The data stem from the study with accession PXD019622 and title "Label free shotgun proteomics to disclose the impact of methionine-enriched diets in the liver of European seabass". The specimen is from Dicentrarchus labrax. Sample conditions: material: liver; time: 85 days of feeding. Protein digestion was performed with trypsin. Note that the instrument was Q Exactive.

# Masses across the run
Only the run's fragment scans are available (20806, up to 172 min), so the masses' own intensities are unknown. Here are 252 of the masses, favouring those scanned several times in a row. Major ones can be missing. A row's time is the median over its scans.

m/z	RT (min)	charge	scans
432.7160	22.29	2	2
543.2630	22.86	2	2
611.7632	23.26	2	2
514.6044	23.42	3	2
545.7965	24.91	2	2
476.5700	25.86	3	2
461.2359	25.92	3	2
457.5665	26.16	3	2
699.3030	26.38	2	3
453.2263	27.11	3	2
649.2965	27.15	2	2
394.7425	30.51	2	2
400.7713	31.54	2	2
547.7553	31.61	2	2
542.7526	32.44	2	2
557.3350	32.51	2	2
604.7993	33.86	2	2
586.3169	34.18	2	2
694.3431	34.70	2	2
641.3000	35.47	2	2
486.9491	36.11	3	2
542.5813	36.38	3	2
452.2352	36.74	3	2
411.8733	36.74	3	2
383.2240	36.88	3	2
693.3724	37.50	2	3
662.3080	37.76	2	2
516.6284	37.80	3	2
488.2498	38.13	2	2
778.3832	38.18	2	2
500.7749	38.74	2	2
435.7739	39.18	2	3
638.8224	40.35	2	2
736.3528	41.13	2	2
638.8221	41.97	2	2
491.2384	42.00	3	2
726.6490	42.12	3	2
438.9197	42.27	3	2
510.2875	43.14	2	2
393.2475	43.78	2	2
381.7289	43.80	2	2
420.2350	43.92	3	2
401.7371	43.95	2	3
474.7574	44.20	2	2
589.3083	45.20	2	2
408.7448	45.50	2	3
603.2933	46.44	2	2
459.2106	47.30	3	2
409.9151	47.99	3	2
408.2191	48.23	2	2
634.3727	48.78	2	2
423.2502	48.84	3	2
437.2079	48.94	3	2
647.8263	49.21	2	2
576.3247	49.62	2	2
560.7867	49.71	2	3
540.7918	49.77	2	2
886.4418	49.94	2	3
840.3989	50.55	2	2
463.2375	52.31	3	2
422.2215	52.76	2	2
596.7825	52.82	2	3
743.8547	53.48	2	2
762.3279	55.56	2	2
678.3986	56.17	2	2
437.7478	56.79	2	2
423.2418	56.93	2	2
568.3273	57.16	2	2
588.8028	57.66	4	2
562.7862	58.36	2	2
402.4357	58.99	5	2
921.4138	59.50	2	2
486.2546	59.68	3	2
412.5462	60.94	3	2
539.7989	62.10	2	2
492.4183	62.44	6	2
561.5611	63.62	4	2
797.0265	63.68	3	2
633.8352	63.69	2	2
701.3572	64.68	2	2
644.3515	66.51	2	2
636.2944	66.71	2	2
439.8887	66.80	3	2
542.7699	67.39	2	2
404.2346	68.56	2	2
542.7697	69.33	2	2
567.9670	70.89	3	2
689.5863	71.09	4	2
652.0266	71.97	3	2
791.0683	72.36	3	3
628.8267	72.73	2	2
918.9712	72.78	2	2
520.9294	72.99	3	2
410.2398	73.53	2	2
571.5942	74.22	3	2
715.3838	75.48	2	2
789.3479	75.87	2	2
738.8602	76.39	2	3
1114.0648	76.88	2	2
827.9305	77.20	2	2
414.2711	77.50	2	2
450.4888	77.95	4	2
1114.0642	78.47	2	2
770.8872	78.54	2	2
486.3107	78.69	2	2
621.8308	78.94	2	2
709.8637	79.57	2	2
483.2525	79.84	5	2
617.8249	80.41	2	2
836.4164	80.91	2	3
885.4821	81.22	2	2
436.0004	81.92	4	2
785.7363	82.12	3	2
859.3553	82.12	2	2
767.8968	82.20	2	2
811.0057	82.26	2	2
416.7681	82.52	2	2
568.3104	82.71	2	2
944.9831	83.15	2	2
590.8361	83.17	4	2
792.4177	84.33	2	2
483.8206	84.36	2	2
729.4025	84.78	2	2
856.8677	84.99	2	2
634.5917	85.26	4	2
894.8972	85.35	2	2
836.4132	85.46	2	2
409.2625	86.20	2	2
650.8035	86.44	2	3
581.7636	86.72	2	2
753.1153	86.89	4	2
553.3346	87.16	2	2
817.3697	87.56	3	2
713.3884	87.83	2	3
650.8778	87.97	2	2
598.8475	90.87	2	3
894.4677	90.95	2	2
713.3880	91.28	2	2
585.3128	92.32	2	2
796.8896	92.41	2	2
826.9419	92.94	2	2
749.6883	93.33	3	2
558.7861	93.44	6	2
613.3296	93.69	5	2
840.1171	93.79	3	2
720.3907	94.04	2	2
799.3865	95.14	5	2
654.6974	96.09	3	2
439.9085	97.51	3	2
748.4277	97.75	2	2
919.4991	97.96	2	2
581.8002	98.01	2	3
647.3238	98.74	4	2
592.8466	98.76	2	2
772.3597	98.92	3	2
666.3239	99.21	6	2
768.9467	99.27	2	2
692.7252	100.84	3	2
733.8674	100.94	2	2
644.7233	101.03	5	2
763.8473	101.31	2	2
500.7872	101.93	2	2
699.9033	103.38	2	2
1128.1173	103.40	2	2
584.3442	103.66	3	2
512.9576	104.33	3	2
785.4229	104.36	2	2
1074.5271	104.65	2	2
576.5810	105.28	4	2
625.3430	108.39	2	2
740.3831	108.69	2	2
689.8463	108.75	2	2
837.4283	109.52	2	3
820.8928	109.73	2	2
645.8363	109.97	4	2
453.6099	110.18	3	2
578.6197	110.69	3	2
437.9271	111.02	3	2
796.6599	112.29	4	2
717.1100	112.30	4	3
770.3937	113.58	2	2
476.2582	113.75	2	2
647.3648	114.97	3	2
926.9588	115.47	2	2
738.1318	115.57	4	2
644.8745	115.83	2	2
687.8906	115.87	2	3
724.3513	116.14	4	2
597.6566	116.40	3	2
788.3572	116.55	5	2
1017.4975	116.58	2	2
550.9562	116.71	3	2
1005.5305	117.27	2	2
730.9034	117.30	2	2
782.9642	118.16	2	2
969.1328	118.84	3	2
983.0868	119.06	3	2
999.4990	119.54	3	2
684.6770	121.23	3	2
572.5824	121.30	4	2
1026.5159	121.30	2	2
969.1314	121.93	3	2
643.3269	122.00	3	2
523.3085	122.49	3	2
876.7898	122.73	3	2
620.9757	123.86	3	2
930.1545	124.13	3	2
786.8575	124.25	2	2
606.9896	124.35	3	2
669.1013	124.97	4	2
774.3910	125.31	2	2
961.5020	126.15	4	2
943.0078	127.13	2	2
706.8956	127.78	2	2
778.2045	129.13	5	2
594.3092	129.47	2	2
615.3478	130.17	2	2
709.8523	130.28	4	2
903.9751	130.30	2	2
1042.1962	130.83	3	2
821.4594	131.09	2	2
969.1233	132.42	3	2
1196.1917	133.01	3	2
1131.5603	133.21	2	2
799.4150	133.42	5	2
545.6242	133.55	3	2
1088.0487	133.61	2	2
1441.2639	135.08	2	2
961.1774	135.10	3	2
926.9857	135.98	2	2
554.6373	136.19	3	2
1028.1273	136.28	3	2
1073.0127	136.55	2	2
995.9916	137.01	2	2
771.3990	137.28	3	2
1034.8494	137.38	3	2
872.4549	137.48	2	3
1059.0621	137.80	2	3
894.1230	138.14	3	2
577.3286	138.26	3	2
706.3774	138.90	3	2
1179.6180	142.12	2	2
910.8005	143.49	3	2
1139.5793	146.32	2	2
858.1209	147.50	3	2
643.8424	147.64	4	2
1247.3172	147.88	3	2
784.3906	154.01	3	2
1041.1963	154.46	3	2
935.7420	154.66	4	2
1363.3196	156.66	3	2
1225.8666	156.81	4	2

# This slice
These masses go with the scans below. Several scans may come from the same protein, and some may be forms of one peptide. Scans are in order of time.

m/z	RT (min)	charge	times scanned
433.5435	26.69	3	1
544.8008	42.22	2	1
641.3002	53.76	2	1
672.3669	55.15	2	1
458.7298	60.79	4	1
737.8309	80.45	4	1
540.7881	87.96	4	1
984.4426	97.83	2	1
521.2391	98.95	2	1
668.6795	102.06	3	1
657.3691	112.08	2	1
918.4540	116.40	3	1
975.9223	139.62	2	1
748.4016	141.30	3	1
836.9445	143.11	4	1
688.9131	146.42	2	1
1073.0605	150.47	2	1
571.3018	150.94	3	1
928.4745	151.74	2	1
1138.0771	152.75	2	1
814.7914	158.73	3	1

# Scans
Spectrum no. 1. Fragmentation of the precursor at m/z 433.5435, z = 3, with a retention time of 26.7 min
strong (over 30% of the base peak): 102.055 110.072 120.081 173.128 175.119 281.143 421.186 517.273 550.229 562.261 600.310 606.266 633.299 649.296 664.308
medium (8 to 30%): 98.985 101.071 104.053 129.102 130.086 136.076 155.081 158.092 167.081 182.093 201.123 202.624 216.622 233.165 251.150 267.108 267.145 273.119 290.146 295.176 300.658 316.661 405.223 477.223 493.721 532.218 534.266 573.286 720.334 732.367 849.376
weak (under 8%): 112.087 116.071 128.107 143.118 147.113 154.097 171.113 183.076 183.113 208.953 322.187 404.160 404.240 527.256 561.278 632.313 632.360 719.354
Peak assignments: y1 +R at 175.119; y2 +D at 290.146; y3 +M at 421.186; y4 +E at 550.229; y5 +V at 649.296; y6 +A at 720.334; y7 +E at 849.376; y8++ +H at 493.721; y1-NH3 at 158.092; y2-NH3 at 273.119; y3-NH3 at 404.160; y4-H2O at 532.218; y4-NH3++ at 267.108; b2-H2O at 182.093; b2-NH3 at 183.076; b3-H2O at 295.176; b4-H2O++ at 216.622; b5-H2O at 561.278; b5-NH3 at 562.261; b5-H2O++ at 281.143; b6-H2O at 632.313; b6-NH3 at 633.299; b6-H2O++ at 316.661; b7-NH3 at 732.367; a1 at 101.071; int. AV-CO at 143.118; int. AV at 171.113; int. LH at 251.150; int. ALH at 322.187; Imm-E at 102.055; Imm-M at 104.053; Imm-H at 110.072; Imm-R-NH3 at 112.087
Candidate: QALHEAVEMDR
Chance of being right: 99%
Alternatives: none in contention
Protein: Alkaline phosphatase (alpl, A0A8C4HVE8)

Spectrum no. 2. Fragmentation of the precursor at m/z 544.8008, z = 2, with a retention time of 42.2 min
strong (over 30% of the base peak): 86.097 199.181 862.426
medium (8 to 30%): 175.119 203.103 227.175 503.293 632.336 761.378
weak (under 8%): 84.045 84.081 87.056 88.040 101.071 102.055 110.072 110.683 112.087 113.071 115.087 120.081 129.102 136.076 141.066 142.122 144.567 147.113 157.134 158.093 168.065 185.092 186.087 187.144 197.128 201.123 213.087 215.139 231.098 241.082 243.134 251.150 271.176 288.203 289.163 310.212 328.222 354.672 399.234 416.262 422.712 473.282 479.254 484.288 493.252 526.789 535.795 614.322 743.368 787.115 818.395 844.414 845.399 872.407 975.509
Peak assignments: y1 +R at 175.119; y2 +L at 288.203; y3 +Q at 416.262; y4 +S at 503.293; y5 +E at 632.336; y6 +E at 761.378; y7 +T at 862.426; y8 +L at 975.509; b2 +LL at 227.175; b3 +T at 328.222; y1-NH3 at 158.093; y2-NH3 at 271.176; y3-NH3 at 399.234; y5-H2O at 614.322; y6-H2O at 743.368; y7-H2O at 844.414; y7-NH3 at 845.399; y7-H2O++ at 422.712; y8-H2O++ at 479.254; b3-H2O at 310.212; a2 at 199.181; precursor-H2O++ at 535.795; int. LT-CO at 187.144; int. LT-H2O at 197.128; int. TE-CO at 203.103; int. TE-H2O at 213.087; int. LT at 215.139; int. TE at 231.098; Imm-E-H2O at 84.045; Imm-L/I at 86.097; Imm-Q at 101.071; Imm-E at 102.055; Imm-R-NH3 at 112.087
Candidate: LLTEESQLR
Chance of being right: 99%
Alternatives: none in contention
Protein: 3-keto-steroid reductase/17-beta-hydroxysteroid dehydrogenase 7 (A0A8P4GNB8)

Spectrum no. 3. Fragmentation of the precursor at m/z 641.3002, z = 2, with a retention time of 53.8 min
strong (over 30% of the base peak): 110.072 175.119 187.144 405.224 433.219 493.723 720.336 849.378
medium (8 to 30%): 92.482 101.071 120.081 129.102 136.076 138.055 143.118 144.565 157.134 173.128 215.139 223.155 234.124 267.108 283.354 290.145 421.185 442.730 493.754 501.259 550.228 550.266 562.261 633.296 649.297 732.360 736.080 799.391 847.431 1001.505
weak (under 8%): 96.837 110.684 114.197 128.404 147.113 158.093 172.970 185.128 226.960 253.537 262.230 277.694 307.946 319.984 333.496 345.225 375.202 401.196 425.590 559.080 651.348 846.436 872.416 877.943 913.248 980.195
Against scan 1, the neutral mass is about 17.02 Da lighter. Shared peaks include that scan's y1, y2, y3, y4, y5, y6, y7 and y8++.
Peak assignments: y1 +R at 175.119; y2 +D at 290.145; y3 +M at 421.185; y4 +E at 550.228; y5 +V at 649.297; y6 +A at 720.336; y7 +E at 849.378; y8++ +H at 493.723; y9++ +L at 550.266; b4 at 433.219; b5 +E at 562.261; b6 +A at 633.296; b7 +V at 732.360; y1-NH3 at 158.093; a4 at 405.224; int. AL-CO at 157.134; int. AL at 185.128; int. HE at 267.108; Imm-Q at 101.071; Imm-H at 110.072
Candidate: [Gln->pyro-Glu]-QALHEAVEMDR
Chance of being right: 99%
Alternatives: none in contention
Protein: Alkaline phosphatase (alpl, A0A8C4HVE8)

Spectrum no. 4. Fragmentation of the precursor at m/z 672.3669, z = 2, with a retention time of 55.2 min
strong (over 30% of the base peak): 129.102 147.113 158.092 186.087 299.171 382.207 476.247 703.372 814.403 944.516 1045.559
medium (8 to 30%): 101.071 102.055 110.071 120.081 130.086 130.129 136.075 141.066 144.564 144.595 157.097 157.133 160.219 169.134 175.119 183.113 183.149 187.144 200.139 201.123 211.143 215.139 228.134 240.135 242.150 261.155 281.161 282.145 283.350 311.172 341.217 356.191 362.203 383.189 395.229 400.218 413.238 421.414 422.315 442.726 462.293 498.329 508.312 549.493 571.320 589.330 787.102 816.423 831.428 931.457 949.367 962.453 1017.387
Peak assignments: y1 +K at 147.113; y2 +N at 261.155; y3 +T at 362.203; y4 +N at 476.247; y5 +L at 589.330; y6 +N at 703.372; y7 +Q at 831.428; y8 +L at 944.516; y9 +T at 1045.559; b2 +NA at 186.087; b3 +L at 299.171; b4 +T at 400.218; y1-H2O at 129.102; y1-NH3 at 130.086; y5-H2O at 571.320; y7-NH3 at 814.403; b3-H2O at 281.161; b3-NH3 at 282.145; b4-H2O at 382.207; b4-NH3 at 383.189; a2 at 158.092; int. LT-CO at 187.144; int. NL-CO at 200.139; int. LT at 215.139; int. NL at 228.134; int. LQ at 242.150; int. LQN at 356.191; Imm-Q at 101.071
Candidate: NALTLQNLNTNK
Chance of being right: 99%
Alternatives: none in contention
Protein: Alkaline phosphatase (alpl, A0A8C4HVE8)

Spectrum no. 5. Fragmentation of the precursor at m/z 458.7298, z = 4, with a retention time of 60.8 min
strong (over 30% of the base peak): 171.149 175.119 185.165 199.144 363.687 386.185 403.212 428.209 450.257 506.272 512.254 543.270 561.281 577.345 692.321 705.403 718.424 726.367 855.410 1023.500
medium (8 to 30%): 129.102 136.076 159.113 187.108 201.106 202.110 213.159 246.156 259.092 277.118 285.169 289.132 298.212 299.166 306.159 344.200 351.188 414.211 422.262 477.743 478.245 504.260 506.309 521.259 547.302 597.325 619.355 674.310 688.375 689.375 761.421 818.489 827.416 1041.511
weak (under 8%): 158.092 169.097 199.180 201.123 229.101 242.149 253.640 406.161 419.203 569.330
Peak assignments: y1 +R at 175.119; y2 +M at 306.159; y3 +P at 403.212; y3++ at 202.110; y4 +T at 504.260; y5 +G at 561.281; y6 +M at 692.321; b3 +RGH at 351.188; b4 +V at 450.257; b5 +F at 597.325; b5++ at 299.166; b6 +E at 726.367; b6++ at 363.687; b7 +E at 855.410; b7++ at 428.209; b8++ +V at 477.743; b9 +S at 1041.511; b9++ at 521.259; y1-NH3 at 158.092; y2-NH3 at 289.132; y3-NH3 at 386.185; y5-H2O at 543.270; y6-H2O at 674.310; b7-H2O++ at 419.203; b9-H2O at 1023.500; b9-H2O++ at 512.254; a4 at 422.262; a5 at 569.330; a7 at 827.416; int. VS-CO at 159.113; int. VS-H2O at 169.097; int. VS at 187.108; int. PM-CO at 201.106; int. PM at 229.101; int. EE at 259.092; int. FE at 277.118; int. FEE at 406.161; b8++ 13C at 478.245
Candidate: RGHVFEEVSVMGTPMR
Chance of being right: 99%
Alternatives: none in contention
Protein: Elongation factor 2 (LOC127349691, A0A8C4GKB0)

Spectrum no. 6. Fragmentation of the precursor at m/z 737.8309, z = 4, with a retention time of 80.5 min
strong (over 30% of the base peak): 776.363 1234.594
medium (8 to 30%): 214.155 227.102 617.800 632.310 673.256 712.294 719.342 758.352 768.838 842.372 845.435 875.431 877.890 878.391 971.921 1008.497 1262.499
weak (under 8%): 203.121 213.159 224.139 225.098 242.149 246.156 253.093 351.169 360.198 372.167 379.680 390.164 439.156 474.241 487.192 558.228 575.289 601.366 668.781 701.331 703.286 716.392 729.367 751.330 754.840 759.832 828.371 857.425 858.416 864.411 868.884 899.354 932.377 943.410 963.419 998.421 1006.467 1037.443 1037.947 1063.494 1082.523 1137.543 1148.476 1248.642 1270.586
Peak assignments: y2 +AR at 246.156; y3 +N at 360.198; y4 +N at 474.241; y5 +T at 575.289; y6 +G at 632.310; y7 +S at 719.342; y8 +G at 776.363; y9 +V at 875.431; y10 +M at 1006.467; y11 +G at 1063.494; b3 +FSH at 372.167; b4 +D at 487.192; b5 +A at 558.228; b6 +D at 673.256; b8 +PE at 899.354; b9 +V at 998.421; b12++ +SHN at 668.781; b13++ +S at 712.294; b14++ +I at 768.838; b15++ +F at 842.372; b16++ +A at 877.890; b17++ +M at 943.410; b18++ +G at 971.921; b19++ +M at 1037.443; y7-H2O at 701.331; y7-H2O++ at 351.169; y8-H2O at 758.352; y8-H2O++ at 379.680; y9-H2O at 857.425; b13-H2O++ at 703.286; b14-H2O++ at 759.832; b16-H2O++ at 868.884; int. SH at 225.098; int. PE at 227.102; int. HD at 253.093; int. HDAD at 439.156; b16++ 13C at 878.391; b19++ 13C at 1037.947
Candidate: FSHDADPEVSHNSIFAMGMVGSGTNNAR
Chance of being right: 99%
Alternatives: none in contention
Protein: 26S proteasome non-ATPase regulatory subunit 2 (A0A8C4GVS0)

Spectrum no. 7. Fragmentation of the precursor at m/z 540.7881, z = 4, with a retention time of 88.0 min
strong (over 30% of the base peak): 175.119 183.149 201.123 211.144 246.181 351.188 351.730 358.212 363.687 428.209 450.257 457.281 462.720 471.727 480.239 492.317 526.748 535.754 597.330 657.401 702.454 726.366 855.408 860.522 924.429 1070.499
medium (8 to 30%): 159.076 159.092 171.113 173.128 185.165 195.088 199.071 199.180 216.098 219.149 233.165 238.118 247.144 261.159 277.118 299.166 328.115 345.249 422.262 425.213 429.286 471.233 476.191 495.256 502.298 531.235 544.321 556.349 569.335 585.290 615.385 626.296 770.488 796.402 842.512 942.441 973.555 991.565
Peak assignments: y2 +VK at 246.181; y3 +V at 345.249; y3++ at 173.128; y4 +F at 492.317; y6 +PI at 702.454; y6++ at 351.730; y8 +GT at 860.522; y9 +M at 991.565; b3 +RGH at 351.188; b4 +V at 450.257; b5 +F at 597.330; b5++ at 299.166; b6 +E at 726.366; b6++ at 363.687; b7 +E at 855.408; b7++ at 428.209; b8 +S at 942.441; b8++ at 471.727; b9 +Q at 1070.499; b9++ at 535.754; b10++ +V at 585.290; y8-H2O at 842.512; y9-H2O at 973.555; b8-H2O at 924.429; b8-H2O++ at 462.720; b9-H2O++ at 526.748; a4 at 422.262; int. GT at 159.076; int. PI-CO at 183.149; int. GH at 195.088; int. PI at 211.144; int. SQ at 216.098; int. VF-CO at 219.149; int. IF-CO at 233.165; int. VF at 247.144; int. IF at 261.159; int. FE at 277.118; int. PIF at 358.212; int. PIFV at 457.281; int. PIFVV at 556.349
Candidate: RGHVFEESQVMGTPIFVVK
Chance of being right: 99%
Alternatives: none in contention
Protein: a variant or close relative of Elongation factor 2 (LOC127349691, A0A8C4GKB0)

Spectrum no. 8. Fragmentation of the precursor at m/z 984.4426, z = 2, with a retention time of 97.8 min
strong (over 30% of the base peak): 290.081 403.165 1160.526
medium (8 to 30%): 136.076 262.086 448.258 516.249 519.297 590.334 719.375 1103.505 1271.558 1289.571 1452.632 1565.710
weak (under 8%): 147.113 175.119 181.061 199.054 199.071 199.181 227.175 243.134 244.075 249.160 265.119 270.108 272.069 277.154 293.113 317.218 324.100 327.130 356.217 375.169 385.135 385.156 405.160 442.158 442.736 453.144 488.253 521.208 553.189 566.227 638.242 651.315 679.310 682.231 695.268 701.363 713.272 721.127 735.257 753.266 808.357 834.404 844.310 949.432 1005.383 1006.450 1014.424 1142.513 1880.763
Peak assignments: y1 +K at 147.113; y3 +GI at 317.218; y4 +M at 448.258; y5 +A at 519.297; y6 +A at 590.334; y7 +E at 719.375; y8 +D at 834.404; y9 +D at 949.432; y10 +G at 1006.450; y11 +P at 1103.505; y12 +G at 1160.526; y13 +E at 1289.571; y14 +Y at 1452.632; y15 +L at 1565.710; b2 +C[Carbamidomethyl]E at 290.081; b3 +L at 403.165; b4 +L at 516.249; b5 +Y at 679.310; b6 +E at 808.357; y7-H2O at 701.363; y12-H2O at 1142.513; y13-H2O at 1271.558; b2-H2O at 272.069; b3-H2O at 385.156; a2 at 262.086; a3 at 375.169; a4 at 488.253; a5 at 651.315; int. LL-CO at 199.181; int. LL at 227.175; int. EL at 243.134; int. LY-CO at 249.160; int. YE-CO at 265.119; int. PGD at 270.108; int. LY at 277.154; int. YE at 293.113; int. GPGD at 327.130; int. ELL at 356.217; int. PGDD at 385.135; Imm-Y at 136.076
Candidate: C[Carbamidomethyl]ELLYEGPGDDEAAMGIK
Chance of being right: 99%
Alternatives: none in contention
Protein: Elongation factor 2 (LOC127349691, A0A8C4GKB0)

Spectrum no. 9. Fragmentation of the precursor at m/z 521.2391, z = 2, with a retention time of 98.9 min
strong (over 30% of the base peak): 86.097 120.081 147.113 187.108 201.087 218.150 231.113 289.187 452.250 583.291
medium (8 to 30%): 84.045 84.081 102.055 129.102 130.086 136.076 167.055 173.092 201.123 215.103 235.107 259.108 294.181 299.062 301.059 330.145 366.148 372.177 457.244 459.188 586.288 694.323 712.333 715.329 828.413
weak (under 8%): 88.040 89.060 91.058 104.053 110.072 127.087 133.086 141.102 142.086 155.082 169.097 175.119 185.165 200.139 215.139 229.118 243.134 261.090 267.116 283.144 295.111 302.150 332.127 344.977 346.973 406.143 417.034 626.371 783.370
Peak assignments: y1 +K at 147.113; y2 +A at 218.150; y3 +A at 289.187; y4 +Y at 452.250; y5 +M at 583.291; y6 +E at 712.333; y7 +A at 783.370; b2 +[Gln->pyro-Glu]-QF at 259.108; b3 +A at 330.145; b4 +E at 459.188; y1-H2O at 129.102; y1-NH3 at 130.086; y2-H2O at 200.139; y2-NH3 at 201.123; y6-H2O at 694.323; a1 at 84.045; a2 at 231.113; a3 at 302.150; int. AEM at 332.127; int. MYA at 366.148; Imm-K-NH3 at 84.081; Imm-E at 102.055; Imm-M at 104.053; Imm-F at 120.081; Imm-Y at 136.076
Candidate: [Gln->pyro-Glu]-QFAEMYAAK
Chance of being right: 99%
Alternatives: none in contention
Protein: Elongation factor 2 (LOC127349691, A0A8C4GKB0)
Looks chimeric with: DVIEEYFK (2+), giving b2 at 215.103; y2 at 294.181; y3 at 457.244; y4 at 586.288; y5 at 715.329; y6 at 828.413

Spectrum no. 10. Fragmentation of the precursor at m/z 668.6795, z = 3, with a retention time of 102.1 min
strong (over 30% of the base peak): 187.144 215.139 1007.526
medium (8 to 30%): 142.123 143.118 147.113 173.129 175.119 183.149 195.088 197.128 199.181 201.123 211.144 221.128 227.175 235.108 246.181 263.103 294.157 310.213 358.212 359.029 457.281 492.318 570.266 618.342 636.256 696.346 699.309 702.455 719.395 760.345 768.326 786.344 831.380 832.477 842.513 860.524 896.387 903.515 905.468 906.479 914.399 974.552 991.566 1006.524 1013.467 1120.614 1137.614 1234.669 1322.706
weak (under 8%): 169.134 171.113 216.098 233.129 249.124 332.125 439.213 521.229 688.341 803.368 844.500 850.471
Compared with scan 7, the neutral mass is about 156.11 Da lighter. The peaks in common include that scan's y2, y3++, y4, y6, y8 and y9. Moved by the same mass: that scan's b3 to 195.088 (b2 here), b4 to 294.157 (b3 here), b6 to 570.266 (b5 here), b7 to 699.309 (b6 here), b8 to 786.344 (b7 here).
Peak assignments: y1 +K at 147.113; y2 +V at 246.181; y3++ +V at 173.129; y4 +F at 492.318; y6 +PI at 702.455; y8 +GT at 860.524; y9 +M at 991.566; y16++ at 905.468; b2 +GH at 195.088; b3 +V at 294.157; b5 +FE at 570.266; b6 +E at 699.309; b7 +S at 786.344; b8 +Q at 914.399; b9 +V at 1013.467; y8-H2O at 842.513; b7-H2O at 768.326; b8-H2O at 896.387; int. PIF at 358.212; int. PIFV at 457.281
Candidate: GHVFEESQVMGTPIFVVK
Chance of being right: 99%
Alternatives: none in contention
Protein: a variant or close relative of Elongation factor 2 (LOC127349691, A0A8C4GKB0)

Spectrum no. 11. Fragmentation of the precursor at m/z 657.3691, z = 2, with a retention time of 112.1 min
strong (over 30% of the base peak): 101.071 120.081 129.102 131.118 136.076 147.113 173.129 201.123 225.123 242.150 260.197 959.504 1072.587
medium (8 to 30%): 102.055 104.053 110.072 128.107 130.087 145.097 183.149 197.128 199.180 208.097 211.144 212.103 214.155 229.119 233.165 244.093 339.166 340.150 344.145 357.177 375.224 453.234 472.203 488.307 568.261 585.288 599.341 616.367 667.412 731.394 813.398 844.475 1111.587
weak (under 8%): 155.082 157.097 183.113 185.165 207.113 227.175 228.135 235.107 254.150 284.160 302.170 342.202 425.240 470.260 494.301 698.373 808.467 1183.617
Peak assignments: y1 +K at 147.113; y2 +L at 260.197; y3 +D at 375.224; y4 +I at 488.307; y5 +Q at 616.367; y6 +D at 731.394; y7 +L at 844.475; y8 +D at 959.504; y9 +L at 1072.587; b2 +LQ at 242.150; b4 +LD at 470.260; b6 +LD at 698.373; y1-H2O at 129.102; y1-NH3 at 130.087; y5-NH3 at 599.341; y10-NH3 at 1183.617; b2-NH3 at 225.123; b4-NH3 at 453.234; a2 at 214.155; int. LDL at 342.202; int. DLD at 344.145; int. QLD at 357.177; int. DLDQ at 472.203; Imm-Q at 101.071
Candidate: LQLDLDQIDLK
Chance of being right: 99%
Alternatives: none in contention
Protein: Extended synaptotagmin-like protein 1a (A0A8C4EWZ1)

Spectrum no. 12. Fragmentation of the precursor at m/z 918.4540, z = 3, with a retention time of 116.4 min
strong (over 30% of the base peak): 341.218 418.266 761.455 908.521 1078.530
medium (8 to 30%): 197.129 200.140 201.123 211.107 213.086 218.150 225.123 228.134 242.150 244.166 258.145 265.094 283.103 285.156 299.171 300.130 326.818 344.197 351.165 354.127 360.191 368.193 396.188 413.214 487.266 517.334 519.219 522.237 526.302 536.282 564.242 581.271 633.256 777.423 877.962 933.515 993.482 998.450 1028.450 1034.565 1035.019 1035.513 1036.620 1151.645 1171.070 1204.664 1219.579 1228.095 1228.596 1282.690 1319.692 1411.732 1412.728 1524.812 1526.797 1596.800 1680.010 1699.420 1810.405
Peak assignments: y2 +AK at 218.150; y4 +SL at 418.266; y5 +V at 517.334; y7 +PF at 761.455; y8 +F at 908.521; y9 +K at 1036.620; y10 +D at 1151.645; y11 +M at 1282.690; y12 +E at 1411.732; y13 +L at 1524.812; y18++ at 1035.019; y19++ +S at 1078.530; y21++ +GQ at 1171.070; y22++ +N at 1228.095; b3 +GQL at 299.171; b4 +N at 413.214; y2-H2O at 200.140; y2-NH3 at 201.123; y22-NH3++ at 1219.579; b4-NH3 at 396.188; b6-NH3 at 581.271; int. LN at 228.134; int. QL at 242.150; int. LNG at 285.156; int. NGQ at 300.130; int. PFV at 344.197; int. MDKF at 522.237; y18++ 13C at 1035.513; y22++ 13C at 1228.596; y12 13C at 1412.728
Candidate: GQLNGQSGEETQLEMDKFPFVSLAK
Chance of being right: 99%
Alternatives: none in contention
Protein: Alkaline phosphatase (alpl, A0A8C4HVE8)

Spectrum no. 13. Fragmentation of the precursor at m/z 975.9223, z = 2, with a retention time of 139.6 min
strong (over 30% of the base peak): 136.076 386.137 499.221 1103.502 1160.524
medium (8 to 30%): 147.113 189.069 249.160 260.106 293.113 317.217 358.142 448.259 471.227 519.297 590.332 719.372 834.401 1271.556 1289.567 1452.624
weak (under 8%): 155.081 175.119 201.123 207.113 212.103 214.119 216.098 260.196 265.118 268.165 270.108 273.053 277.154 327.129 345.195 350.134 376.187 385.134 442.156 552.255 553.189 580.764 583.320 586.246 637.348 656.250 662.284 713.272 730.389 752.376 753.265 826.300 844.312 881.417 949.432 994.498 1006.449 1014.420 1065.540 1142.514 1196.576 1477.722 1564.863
Compared with scan 8, the neutral mass is about 17.04 Da lighter. Shared peaks include that scan's y7, y8, y9, y10, y11, y12, y13 and y14. Moved by the same mass: that scan's b4 to 499.221, b5 to 662.284.
Peak assignments: y1 +K at 147.113; y2 +I at 260.196; y3 +G at 317.217; y4 +M at 448.259; y5 +A at 519.297; y6 +A at 590.332; y7 +E at 719.372; y8 +D at 834.401; y9 +D at 949.432; y10 +G at 1006.449; y11 +P at 1103.502; y11++ at 552.255; y12 +G at 1160.524; y12++ at 580.764; y13 +E at 1289.567; y14 +Y at 1452.624; b2 +C[Pyro-carbamidomethyl]E at 273.053; b3 +L at 386.137; b4 +L at 499.221; b5 +Y at 662.284; y12-H2O at 1142.514; y13-H2O at 1271.556; a3 at 358.142; a4 at 471.227; int. GP at 155.081; int. MG at 189.069; int. GPG at 212.103; int. LY-CO at 249.160; int. AMG at 260.106; int. YE-CO at 265.118; int. PGD at 270.108; int. LY at 277.154; int. YE at 293.113; int. GPGD at 327.129; int. YEG at 350.134; int. PGDD at 385.134; Imm-Y at 136.076
Candidate: C[Pyro-carbamidomethyl]ELLYEGPGDDEAAMGIK
Chance of being right: 75%
Alternatives: none in contention
Protein: Elongation factor 2 (LOC127349691, A0A8C4GKB0), if the peptide is right

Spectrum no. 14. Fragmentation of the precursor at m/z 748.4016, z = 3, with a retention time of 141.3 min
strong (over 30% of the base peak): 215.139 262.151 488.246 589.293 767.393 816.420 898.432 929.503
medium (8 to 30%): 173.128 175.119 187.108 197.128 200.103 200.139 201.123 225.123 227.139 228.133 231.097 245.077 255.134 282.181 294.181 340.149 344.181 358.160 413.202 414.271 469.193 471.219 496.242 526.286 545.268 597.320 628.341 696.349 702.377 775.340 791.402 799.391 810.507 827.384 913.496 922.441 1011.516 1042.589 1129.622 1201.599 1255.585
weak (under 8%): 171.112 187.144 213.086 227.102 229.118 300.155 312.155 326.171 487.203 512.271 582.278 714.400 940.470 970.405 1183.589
Peak assignments: y1 +R at 175.119; y2 +S at 262.151; y4 +PE at 488.246; y5 +T at 589.293; y6 +L at 702.377; y7 +N at 816.420; y8 +I at 929.503; y9 +L at 1042.589; y10 +S at 1129.622; b2 +VS at 187.108; b7 at 714.400; b9 +QA at 913.496; b12 +SNS at 1201.599; y4-NH3 at 471.219; y7-NH3 at 799.391; b3-H2O at 282.181; b5-H2O at 512.271; b12-H2O at 1183.589; int. SI-CO at 173.128; int. IT-CO at 187.144; int. IT-H2O at 197.128; int. AQ at 200.103; int. IN-CO at 200.139; int. SI at 201.123; int. TE-H2O at 213.086; int. IT at 215.139; int. PE at 227.102; int. IN at 228.133; int. TE at 231.097; int. ITE-H2O at 326.171; int. ITE at 344.181
Candidate: VSITELAQASNSLINLTPESR
Chance of being right: 99%
Alternatives: none in contention
Protein: DDRGK domain-containing protein 1 (LOC127378461, A0A8P4KSX0)

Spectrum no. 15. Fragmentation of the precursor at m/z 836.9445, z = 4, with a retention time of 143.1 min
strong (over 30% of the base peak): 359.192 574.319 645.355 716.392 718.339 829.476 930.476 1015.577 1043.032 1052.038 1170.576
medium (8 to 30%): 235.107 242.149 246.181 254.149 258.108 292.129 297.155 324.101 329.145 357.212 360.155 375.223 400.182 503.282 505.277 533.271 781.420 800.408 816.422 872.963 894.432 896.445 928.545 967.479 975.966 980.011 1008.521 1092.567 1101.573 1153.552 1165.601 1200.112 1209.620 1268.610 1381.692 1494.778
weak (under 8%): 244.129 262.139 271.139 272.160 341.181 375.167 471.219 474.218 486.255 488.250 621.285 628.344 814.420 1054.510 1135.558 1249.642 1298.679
Peak assignments: y2 +VK at 246.181; y3 +E at 375.223; y4 +Q at 503.282; y5 +A at 574.319; y6 +A at 645.355; y7 +A at 716.392; y8 +L at 829.476; y9 +V at 928.545; y10 +S at 1015.577; b3 +ASL at 272.160; b8 at 781.420; b9 +D at 896.445; b10 +A at 967.479; b11 +S at 1054.510; b13 +VD at 1268.610; b14 +L at 1381.692; b15 +L at 1494.778; b16++ +H at 816.422; b17++ +L at 872.963; b18++ +D at 930.476; b19++ +V at 980.011; b20++ +G at 1008.521; b21++ +S at 1052.038; b22++ +V at 1101.573; b23++ +Q at 1165.601; y3-H2O at 357.212; y4-NH3 at 486.255; b3-H2O at 254.149; b21-H2O++ at 1043.032; b22-H2O++ at 1092.567; b24-H2O++ at 1200.112; b25-H2O++ at 1249.642; int. VGS at 244.129; int. QE at 258.108; int. AAQ at 271.139; int. AQE at 329.145; int. AAQE at 400.182
Candidate: ASLLTSHADASVDLLHLDVGSVQSVLAAAQEVK
Chance of being right: 99%
Alternatives: none in contention
Protein: 3-keto-steroid reductase/17-beta-hydroxysteroid dehydrogenase 7 (A0A8P4GNB8)

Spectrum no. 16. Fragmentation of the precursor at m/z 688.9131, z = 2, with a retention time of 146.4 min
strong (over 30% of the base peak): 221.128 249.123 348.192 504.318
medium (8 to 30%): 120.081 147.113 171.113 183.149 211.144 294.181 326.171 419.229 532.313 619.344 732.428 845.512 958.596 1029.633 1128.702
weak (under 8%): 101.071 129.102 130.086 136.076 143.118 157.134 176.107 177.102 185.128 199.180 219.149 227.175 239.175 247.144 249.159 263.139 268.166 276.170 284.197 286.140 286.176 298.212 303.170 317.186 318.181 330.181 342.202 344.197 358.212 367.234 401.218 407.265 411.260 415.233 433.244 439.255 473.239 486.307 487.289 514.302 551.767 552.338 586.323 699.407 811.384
Peak assignments: y1 +K at 147.113; y2 +F at 294.181; y3 +I at 407.265; y4 +P at 504.318; y5 +D at 619.344; y6 +L at 732.428; y7 +I at 845.512; y8 +L at 958.596; y9 +A at 1029.633; y10 +V at 1128.702; b2 +TF at 249.123; b3 +V at 348.192; b4 +A at 419.229; b5 +L at 532.313; y1-H2O at 129.102; y1-NH3 at 130.086; y2-H2O at 276.170; y4-H2O at 486.307; y4-NH3 at 487.289; b3-H2O at 330.181; b4-H2O at 401.218; b5-H2O at 514.302; a2 at 221.128; int. VA-CO at 143.118; int. AL-CO at 157.134; int. VA at 171.113; int. PI-CO at 183.149; int. AL at 185.128; int. LI-CO at 199.180; int. PI at 211.144; int. FV-CO at 219.149; int. LI at 227.175; int. FV at 247.144; int. VAL at 284.197; int. ALI at 298.212; int. FVA at 318.181; int. LDP at 326.171; int. ILD at 342.202; int. PIF at 358.212; int. ILDP at 439.255; int. DPIF at 473.239; Imm-F at 120.081
Candidate: TFVALILDPIFK
Chance of being right: 99%
Alternatives: none in contention
Protein: Elongation factor 2 (LOC127349691, A0A8C4GKB0)

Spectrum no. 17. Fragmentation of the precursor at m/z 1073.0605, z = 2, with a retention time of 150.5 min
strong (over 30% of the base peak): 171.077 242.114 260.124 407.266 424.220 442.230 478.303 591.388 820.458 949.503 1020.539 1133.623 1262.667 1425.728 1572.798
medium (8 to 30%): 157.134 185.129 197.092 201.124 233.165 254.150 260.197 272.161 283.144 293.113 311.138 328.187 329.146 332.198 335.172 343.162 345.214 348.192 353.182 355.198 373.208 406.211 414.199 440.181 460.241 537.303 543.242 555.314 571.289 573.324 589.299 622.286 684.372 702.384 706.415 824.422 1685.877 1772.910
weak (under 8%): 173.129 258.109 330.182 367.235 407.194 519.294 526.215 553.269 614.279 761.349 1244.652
Peak assignments: y2 +IK at 260.197; y3 +F at 407.266; y4 +A at 478.303; y5 +L at 591.388; y6 +D at 706.415; y7 +N at 820.458; y8 +E at 949.503; y9 +A at 1020.539; y10 +L at 1133.623; y11 +E at 1262.667; y12 +Y at 1425.728; y13 +F at 1572.798; y14 +L at 1685.877; y15 +S at 1772.910; b3 +STA at 260.124; b4 +I at 373.208; b5 +S at 460.241; b6 +L at 573.324; y11-H2O at 1244.652; b2-H2O at 171.077; b3-H2O at 242.114; b4-H2O at 355.198; b5-H2O at 442.230; b6-H2O at 555.314; b7-H2O at 702.384; a4 at 345.214; int. AI-CO at 157.134; int. IS-CO at 173.129; int. AI at 185.129; int. IS at 201.124; int. AIS-H2O at 254.150; int. AIS at 272.161; int. FY-CO at 283.144; int. YE at 293.113; int. FY at 311.138; int. SLF-H2O at 330.182; int. LAF at 332.198; int. NDL at 343.162; int. SLF at 348.192; int. NDLA at 414.199; int. FYE at 440.181; int. LFYE at 553.269
Candidate: STAISLFYELAENDLAFIK
Chance of being right: 99%
Alternatives: none in contention
Protein: Elongation factor 2 (LOC127349691, A0A8C4GKB0)

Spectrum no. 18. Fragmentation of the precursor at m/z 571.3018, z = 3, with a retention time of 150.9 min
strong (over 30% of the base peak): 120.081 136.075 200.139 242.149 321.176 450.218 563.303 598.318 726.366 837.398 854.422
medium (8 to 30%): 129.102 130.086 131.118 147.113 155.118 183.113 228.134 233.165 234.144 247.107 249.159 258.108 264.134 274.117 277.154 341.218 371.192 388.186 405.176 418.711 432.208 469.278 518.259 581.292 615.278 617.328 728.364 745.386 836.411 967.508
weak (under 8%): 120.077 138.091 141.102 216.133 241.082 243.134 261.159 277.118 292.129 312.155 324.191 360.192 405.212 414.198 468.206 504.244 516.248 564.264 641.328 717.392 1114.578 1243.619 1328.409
Peak assignments: y1 +K at 147.113; y2 +S at 234.144; y3 +S at 321.176; y4 +E at 450.218; y5 +I at 563.303; y6 +Y at 726.366; y7 +Q at 854.422; y8 +I at 967.508; y9 +F at 1114.578; y10 +E at 1243.619; b2 +NL at 228.134; b3 +L at 341.218; b4 +Q at 469.278; b5 +E at 598.318; b6 +F at 745.386; y1-H2O at 129.102; y1-NH3 at 130.086; y2-H2O at 216.133; y4-H2O at 432.208; y7-H2O at 836.411; y7-NH3 at 837.398; y7-H2O++ at 418.711; b3-NH3 at 324.191; b5-NH3 at 581.292; b6-NH3 at 728.364; a2 at 200.139; a6 at 717.392; int. FI-CO at 233.165; int. LQ at 242.149; int. IE at 243.134; int. YI-CO at 249.159; int. QE at 258.108; int. FI at 261.159; int. QY-CO at 264.134; int. EF at 277.118; int. YI at 277.154; int. QY at 292.129; int. LQE at 371.192; int. QEF at 405.176; int. IQY at 405.212; int. LQEF at 518.259; Imm-F at 120.081; Imm-Y at 136.075
Candidate: NLLQEFIQYIESSK
Chance of being right: 99%
Alternatives: none in contention
Protein: DDRGK domain-containing protein 1 (LOC127378461, A0A8P4KSX0)

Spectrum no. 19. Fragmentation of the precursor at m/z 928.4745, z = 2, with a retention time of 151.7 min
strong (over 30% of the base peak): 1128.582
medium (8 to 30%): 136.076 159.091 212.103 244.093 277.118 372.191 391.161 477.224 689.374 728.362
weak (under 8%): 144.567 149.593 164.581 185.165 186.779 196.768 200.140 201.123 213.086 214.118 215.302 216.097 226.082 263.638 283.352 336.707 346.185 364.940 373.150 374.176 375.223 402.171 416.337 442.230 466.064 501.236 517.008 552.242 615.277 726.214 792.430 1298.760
Peak assignments: y4 at 346.185; y5 +M at 477.224; y7 +VI at 689.374; y11 at 1128.582; b3 +[Gln->pyro-Glu]-QLF at 372.191; b4 +E at 501.236; b5 +N at 615.277; b6 +I at 728.362; int. PN at 212.103; int. EN-CO at 216.097; int. EN-H2O at 226.082; int. EN at 244.093; int. FE at 277.118; int. FEN-H2O at 373.150; int. FEN at 391.161; int. NIDV at 442.230
Candidate: [Gln->pyro-Glu]-QLFENIPNIDVIMGGGR
Chance of being right: 90%
Alternatives: none in contention
Protein: Alkaline phosphatase (alpl, A0A8C4HVE8)

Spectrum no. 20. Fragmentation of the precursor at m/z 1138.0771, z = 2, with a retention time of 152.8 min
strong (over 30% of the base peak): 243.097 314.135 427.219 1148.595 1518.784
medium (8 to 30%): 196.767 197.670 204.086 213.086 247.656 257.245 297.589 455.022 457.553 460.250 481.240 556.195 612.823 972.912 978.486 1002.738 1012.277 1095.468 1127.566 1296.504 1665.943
Peak assignments: y4 at 460.250; y8 at 978.486; y10 +AV at 1148.595; y13 +EQL at 1518.784; b2 +[Acetyl]-AE at 243.097; b3 +A at 314.135; b4 +L at 427.219; b10 at 1127.566
Candidate: [Acetyl]-AEALTTQEQLAVEEFLGEVR
Chance of being right: 90%
Alternatives: none in contention
Protein: Tyrosine-protein phosphatase non-receptor type 9 (ptpn9b, A0A8C4P1A8)

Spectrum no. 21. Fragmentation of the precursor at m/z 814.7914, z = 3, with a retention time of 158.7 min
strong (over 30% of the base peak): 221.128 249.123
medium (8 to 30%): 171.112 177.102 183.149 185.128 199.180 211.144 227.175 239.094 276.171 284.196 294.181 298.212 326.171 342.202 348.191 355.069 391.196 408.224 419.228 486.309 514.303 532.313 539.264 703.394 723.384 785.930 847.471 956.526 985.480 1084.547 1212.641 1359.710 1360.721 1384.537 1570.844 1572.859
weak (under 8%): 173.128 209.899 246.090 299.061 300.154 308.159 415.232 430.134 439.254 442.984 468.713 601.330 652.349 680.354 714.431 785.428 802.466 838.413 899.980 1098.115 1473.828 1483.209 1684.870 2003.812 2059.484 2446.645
Against scan 16, this peptide measures about 1065.54 Da heavier. Shared peaks include that scan's b2, b3, b4, b5 and y2. Shifted by that mass: that scan's y1 to 1212.641 (y10 here), y5 to 1684.870 (y14 here).
Peak assignments: y2 +FK at 294.181; y3 +N at 408.224; y4 +M at 539.264; y5 +I at 652.349; y6 +A at 723.384; y7 +D at 838.413; y8 +F at 985.480; y9 +V at 1084.547; y10 +K at 1212.641; y11 +F at 1359.710; y11++ at 680.354; y13++ +PI at 785.428; y14 +D at 1684.870; b2 +TF at 249.123; b3 +V at 348.191; b4 +A at 419.228; b5 +L at 532.313; y2-H2O at 276.171; y3-NH3 at 391.196; b5-H2O at 514.303; a2 at 221.128; int. VA at 171.112; int. PI-CO at 183.149; int. AL at 185.128; int. LI-CO at 199.180; int. PI at 211.144; int. LI at 227.175; int. MN at 246.090; int. VAL at 284.196; int. ALI at 298.212; int. DAI at 300.154; int. LDP at 326.171; int. ILD at 342.202; int. ILDP at 439.254; int. PIFK at 486.309; y11 13C at 1360.721
Candidate: TFVALILDPIFKVFDAIMNFK
Chance of being right: 99%
Alternatives: none in contention
Protein: Elongation factor 2 (LOC127349691, A0A8C4GKB0)

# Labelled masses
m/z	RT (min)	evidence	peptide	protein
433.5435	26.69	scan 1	QALHEAVEMDR	alpl
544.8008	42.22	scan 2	LLTEESQLR	3-keto-steroid reductase/17-beta-hydroxysteroid dehydrogenase 7 (A0A8P4GNB8)
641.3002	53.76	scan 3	[Gln->pyro-Glu]-QALHEAVEMDR	alpl
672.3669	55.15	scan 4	NALTLQNLNTNK	alpl
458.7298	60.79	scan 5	RGHVFEEVSVMGTPMR	Elongation factor 2 (A0A8C4GKB0)
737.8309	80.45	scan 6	FSHDADPEVSHNSIFAMGMVGSGTNNAR	26S proteasome non-ATPase regulatory subunit 2 (A0A8C4GVS0)
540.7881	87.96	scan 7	RGHVFEESQVMGTPIFVVK	a variant or close relative of Elongation factor 2 (A0A8C4GKB0)
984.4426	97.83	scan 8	C[Carbamidomethyl]ELLYEGPGDDEAAMGIK	Elongation factor 2 (A0A8C4GKB0)
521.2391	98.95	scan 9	[Gln->pyro-Glu]-QFAEMYAAK	Elongation factor 2 (A0A8C4GKB0)
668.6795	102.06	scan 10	GHVFEESQVMGTPIFVVK	a variant or close relative of Elongation factor 2 (A0A8C4GKB0)
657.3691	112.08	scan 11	LQLDLDQIDLK	Extended synaptotagmin-like protein 1a (A0A8C4EWZ1)
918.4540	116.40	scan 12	GQLNGQSGEETQLEMDKFPFVSLAK	alpl
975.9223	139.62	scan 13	C[Pyro-carbamidomethyl]ELLYEGPGDDEAAMGIK (uncertain)	Elongation factor 2 (A0A8C4GKB0), if the peptide is right
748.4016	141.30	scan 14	VSITELAQASNSLINLTPESR	DDRGK domain-containing protein 1 (A0A8P4KSX0)
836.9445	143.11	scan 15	ASLLTSHADASVDLLHLDVGSVQSVLAAAQEVK	3-keto-steroid reductase/17-beta-hydroxysteroid dehydrogenase 7 (A0A8P4GNB8)
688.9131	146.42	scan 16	TFVALILDPIFK	Elongation factor 2 (A0A8C4GKB0)
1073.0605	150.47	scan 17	STAISLFYELAENDLAFIK	Elongation factor 2 (A0A8C4GKB0)
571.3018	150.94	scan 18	NLLQEFIQYIESSK	DDRGK domain-containing protein 1 (A0A8P4KSX0)
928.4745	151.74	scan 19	[Gln->pyro-Glu]-QLFENIPNIDVIMGGGR	alpl
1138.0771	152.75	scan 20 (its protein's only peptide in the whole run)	[Acetyl]-AEALTTQEQLAVEEFLGEVR	ptpn9b (rests on one peptide)
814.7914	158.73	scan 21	TFVALILDPIFKVFDAIMNFK	Elongation factor 2 (A0A8C4GKB0)

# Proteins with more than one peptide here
- Scans 1, 3, 4, 12 and 19: 4 peptides of Alkaline phosphatase (alpl, A0A8C4HVE8). These scans cover residues 110-121, 146-170, 278-294 and 417-427 of its 600 residues.
- Scans 2 and 15: 2 peptides of 3-keto-steroid reductase/17-beta-hydroxysteroid dehydrogenase 7 (A0A8P4GNB8). These scans cover residues 37-45 and 61-93 of its 354 residues.
- Scans 5, 7, 8, 9, 10, 16, 17 and 21: 8 peptides of Elongation factor 2 (LOC127349691, A0A8C4GKB0) or of its close relatives. Scan 13 may belong here too.
- Scans 14 and 18: 2 peptides of DDRGK domain-containing protein 1 (LOC127378461, A0A8P4KSX0). These scans cover residues 195-208 and 270-290 of its 293 residues.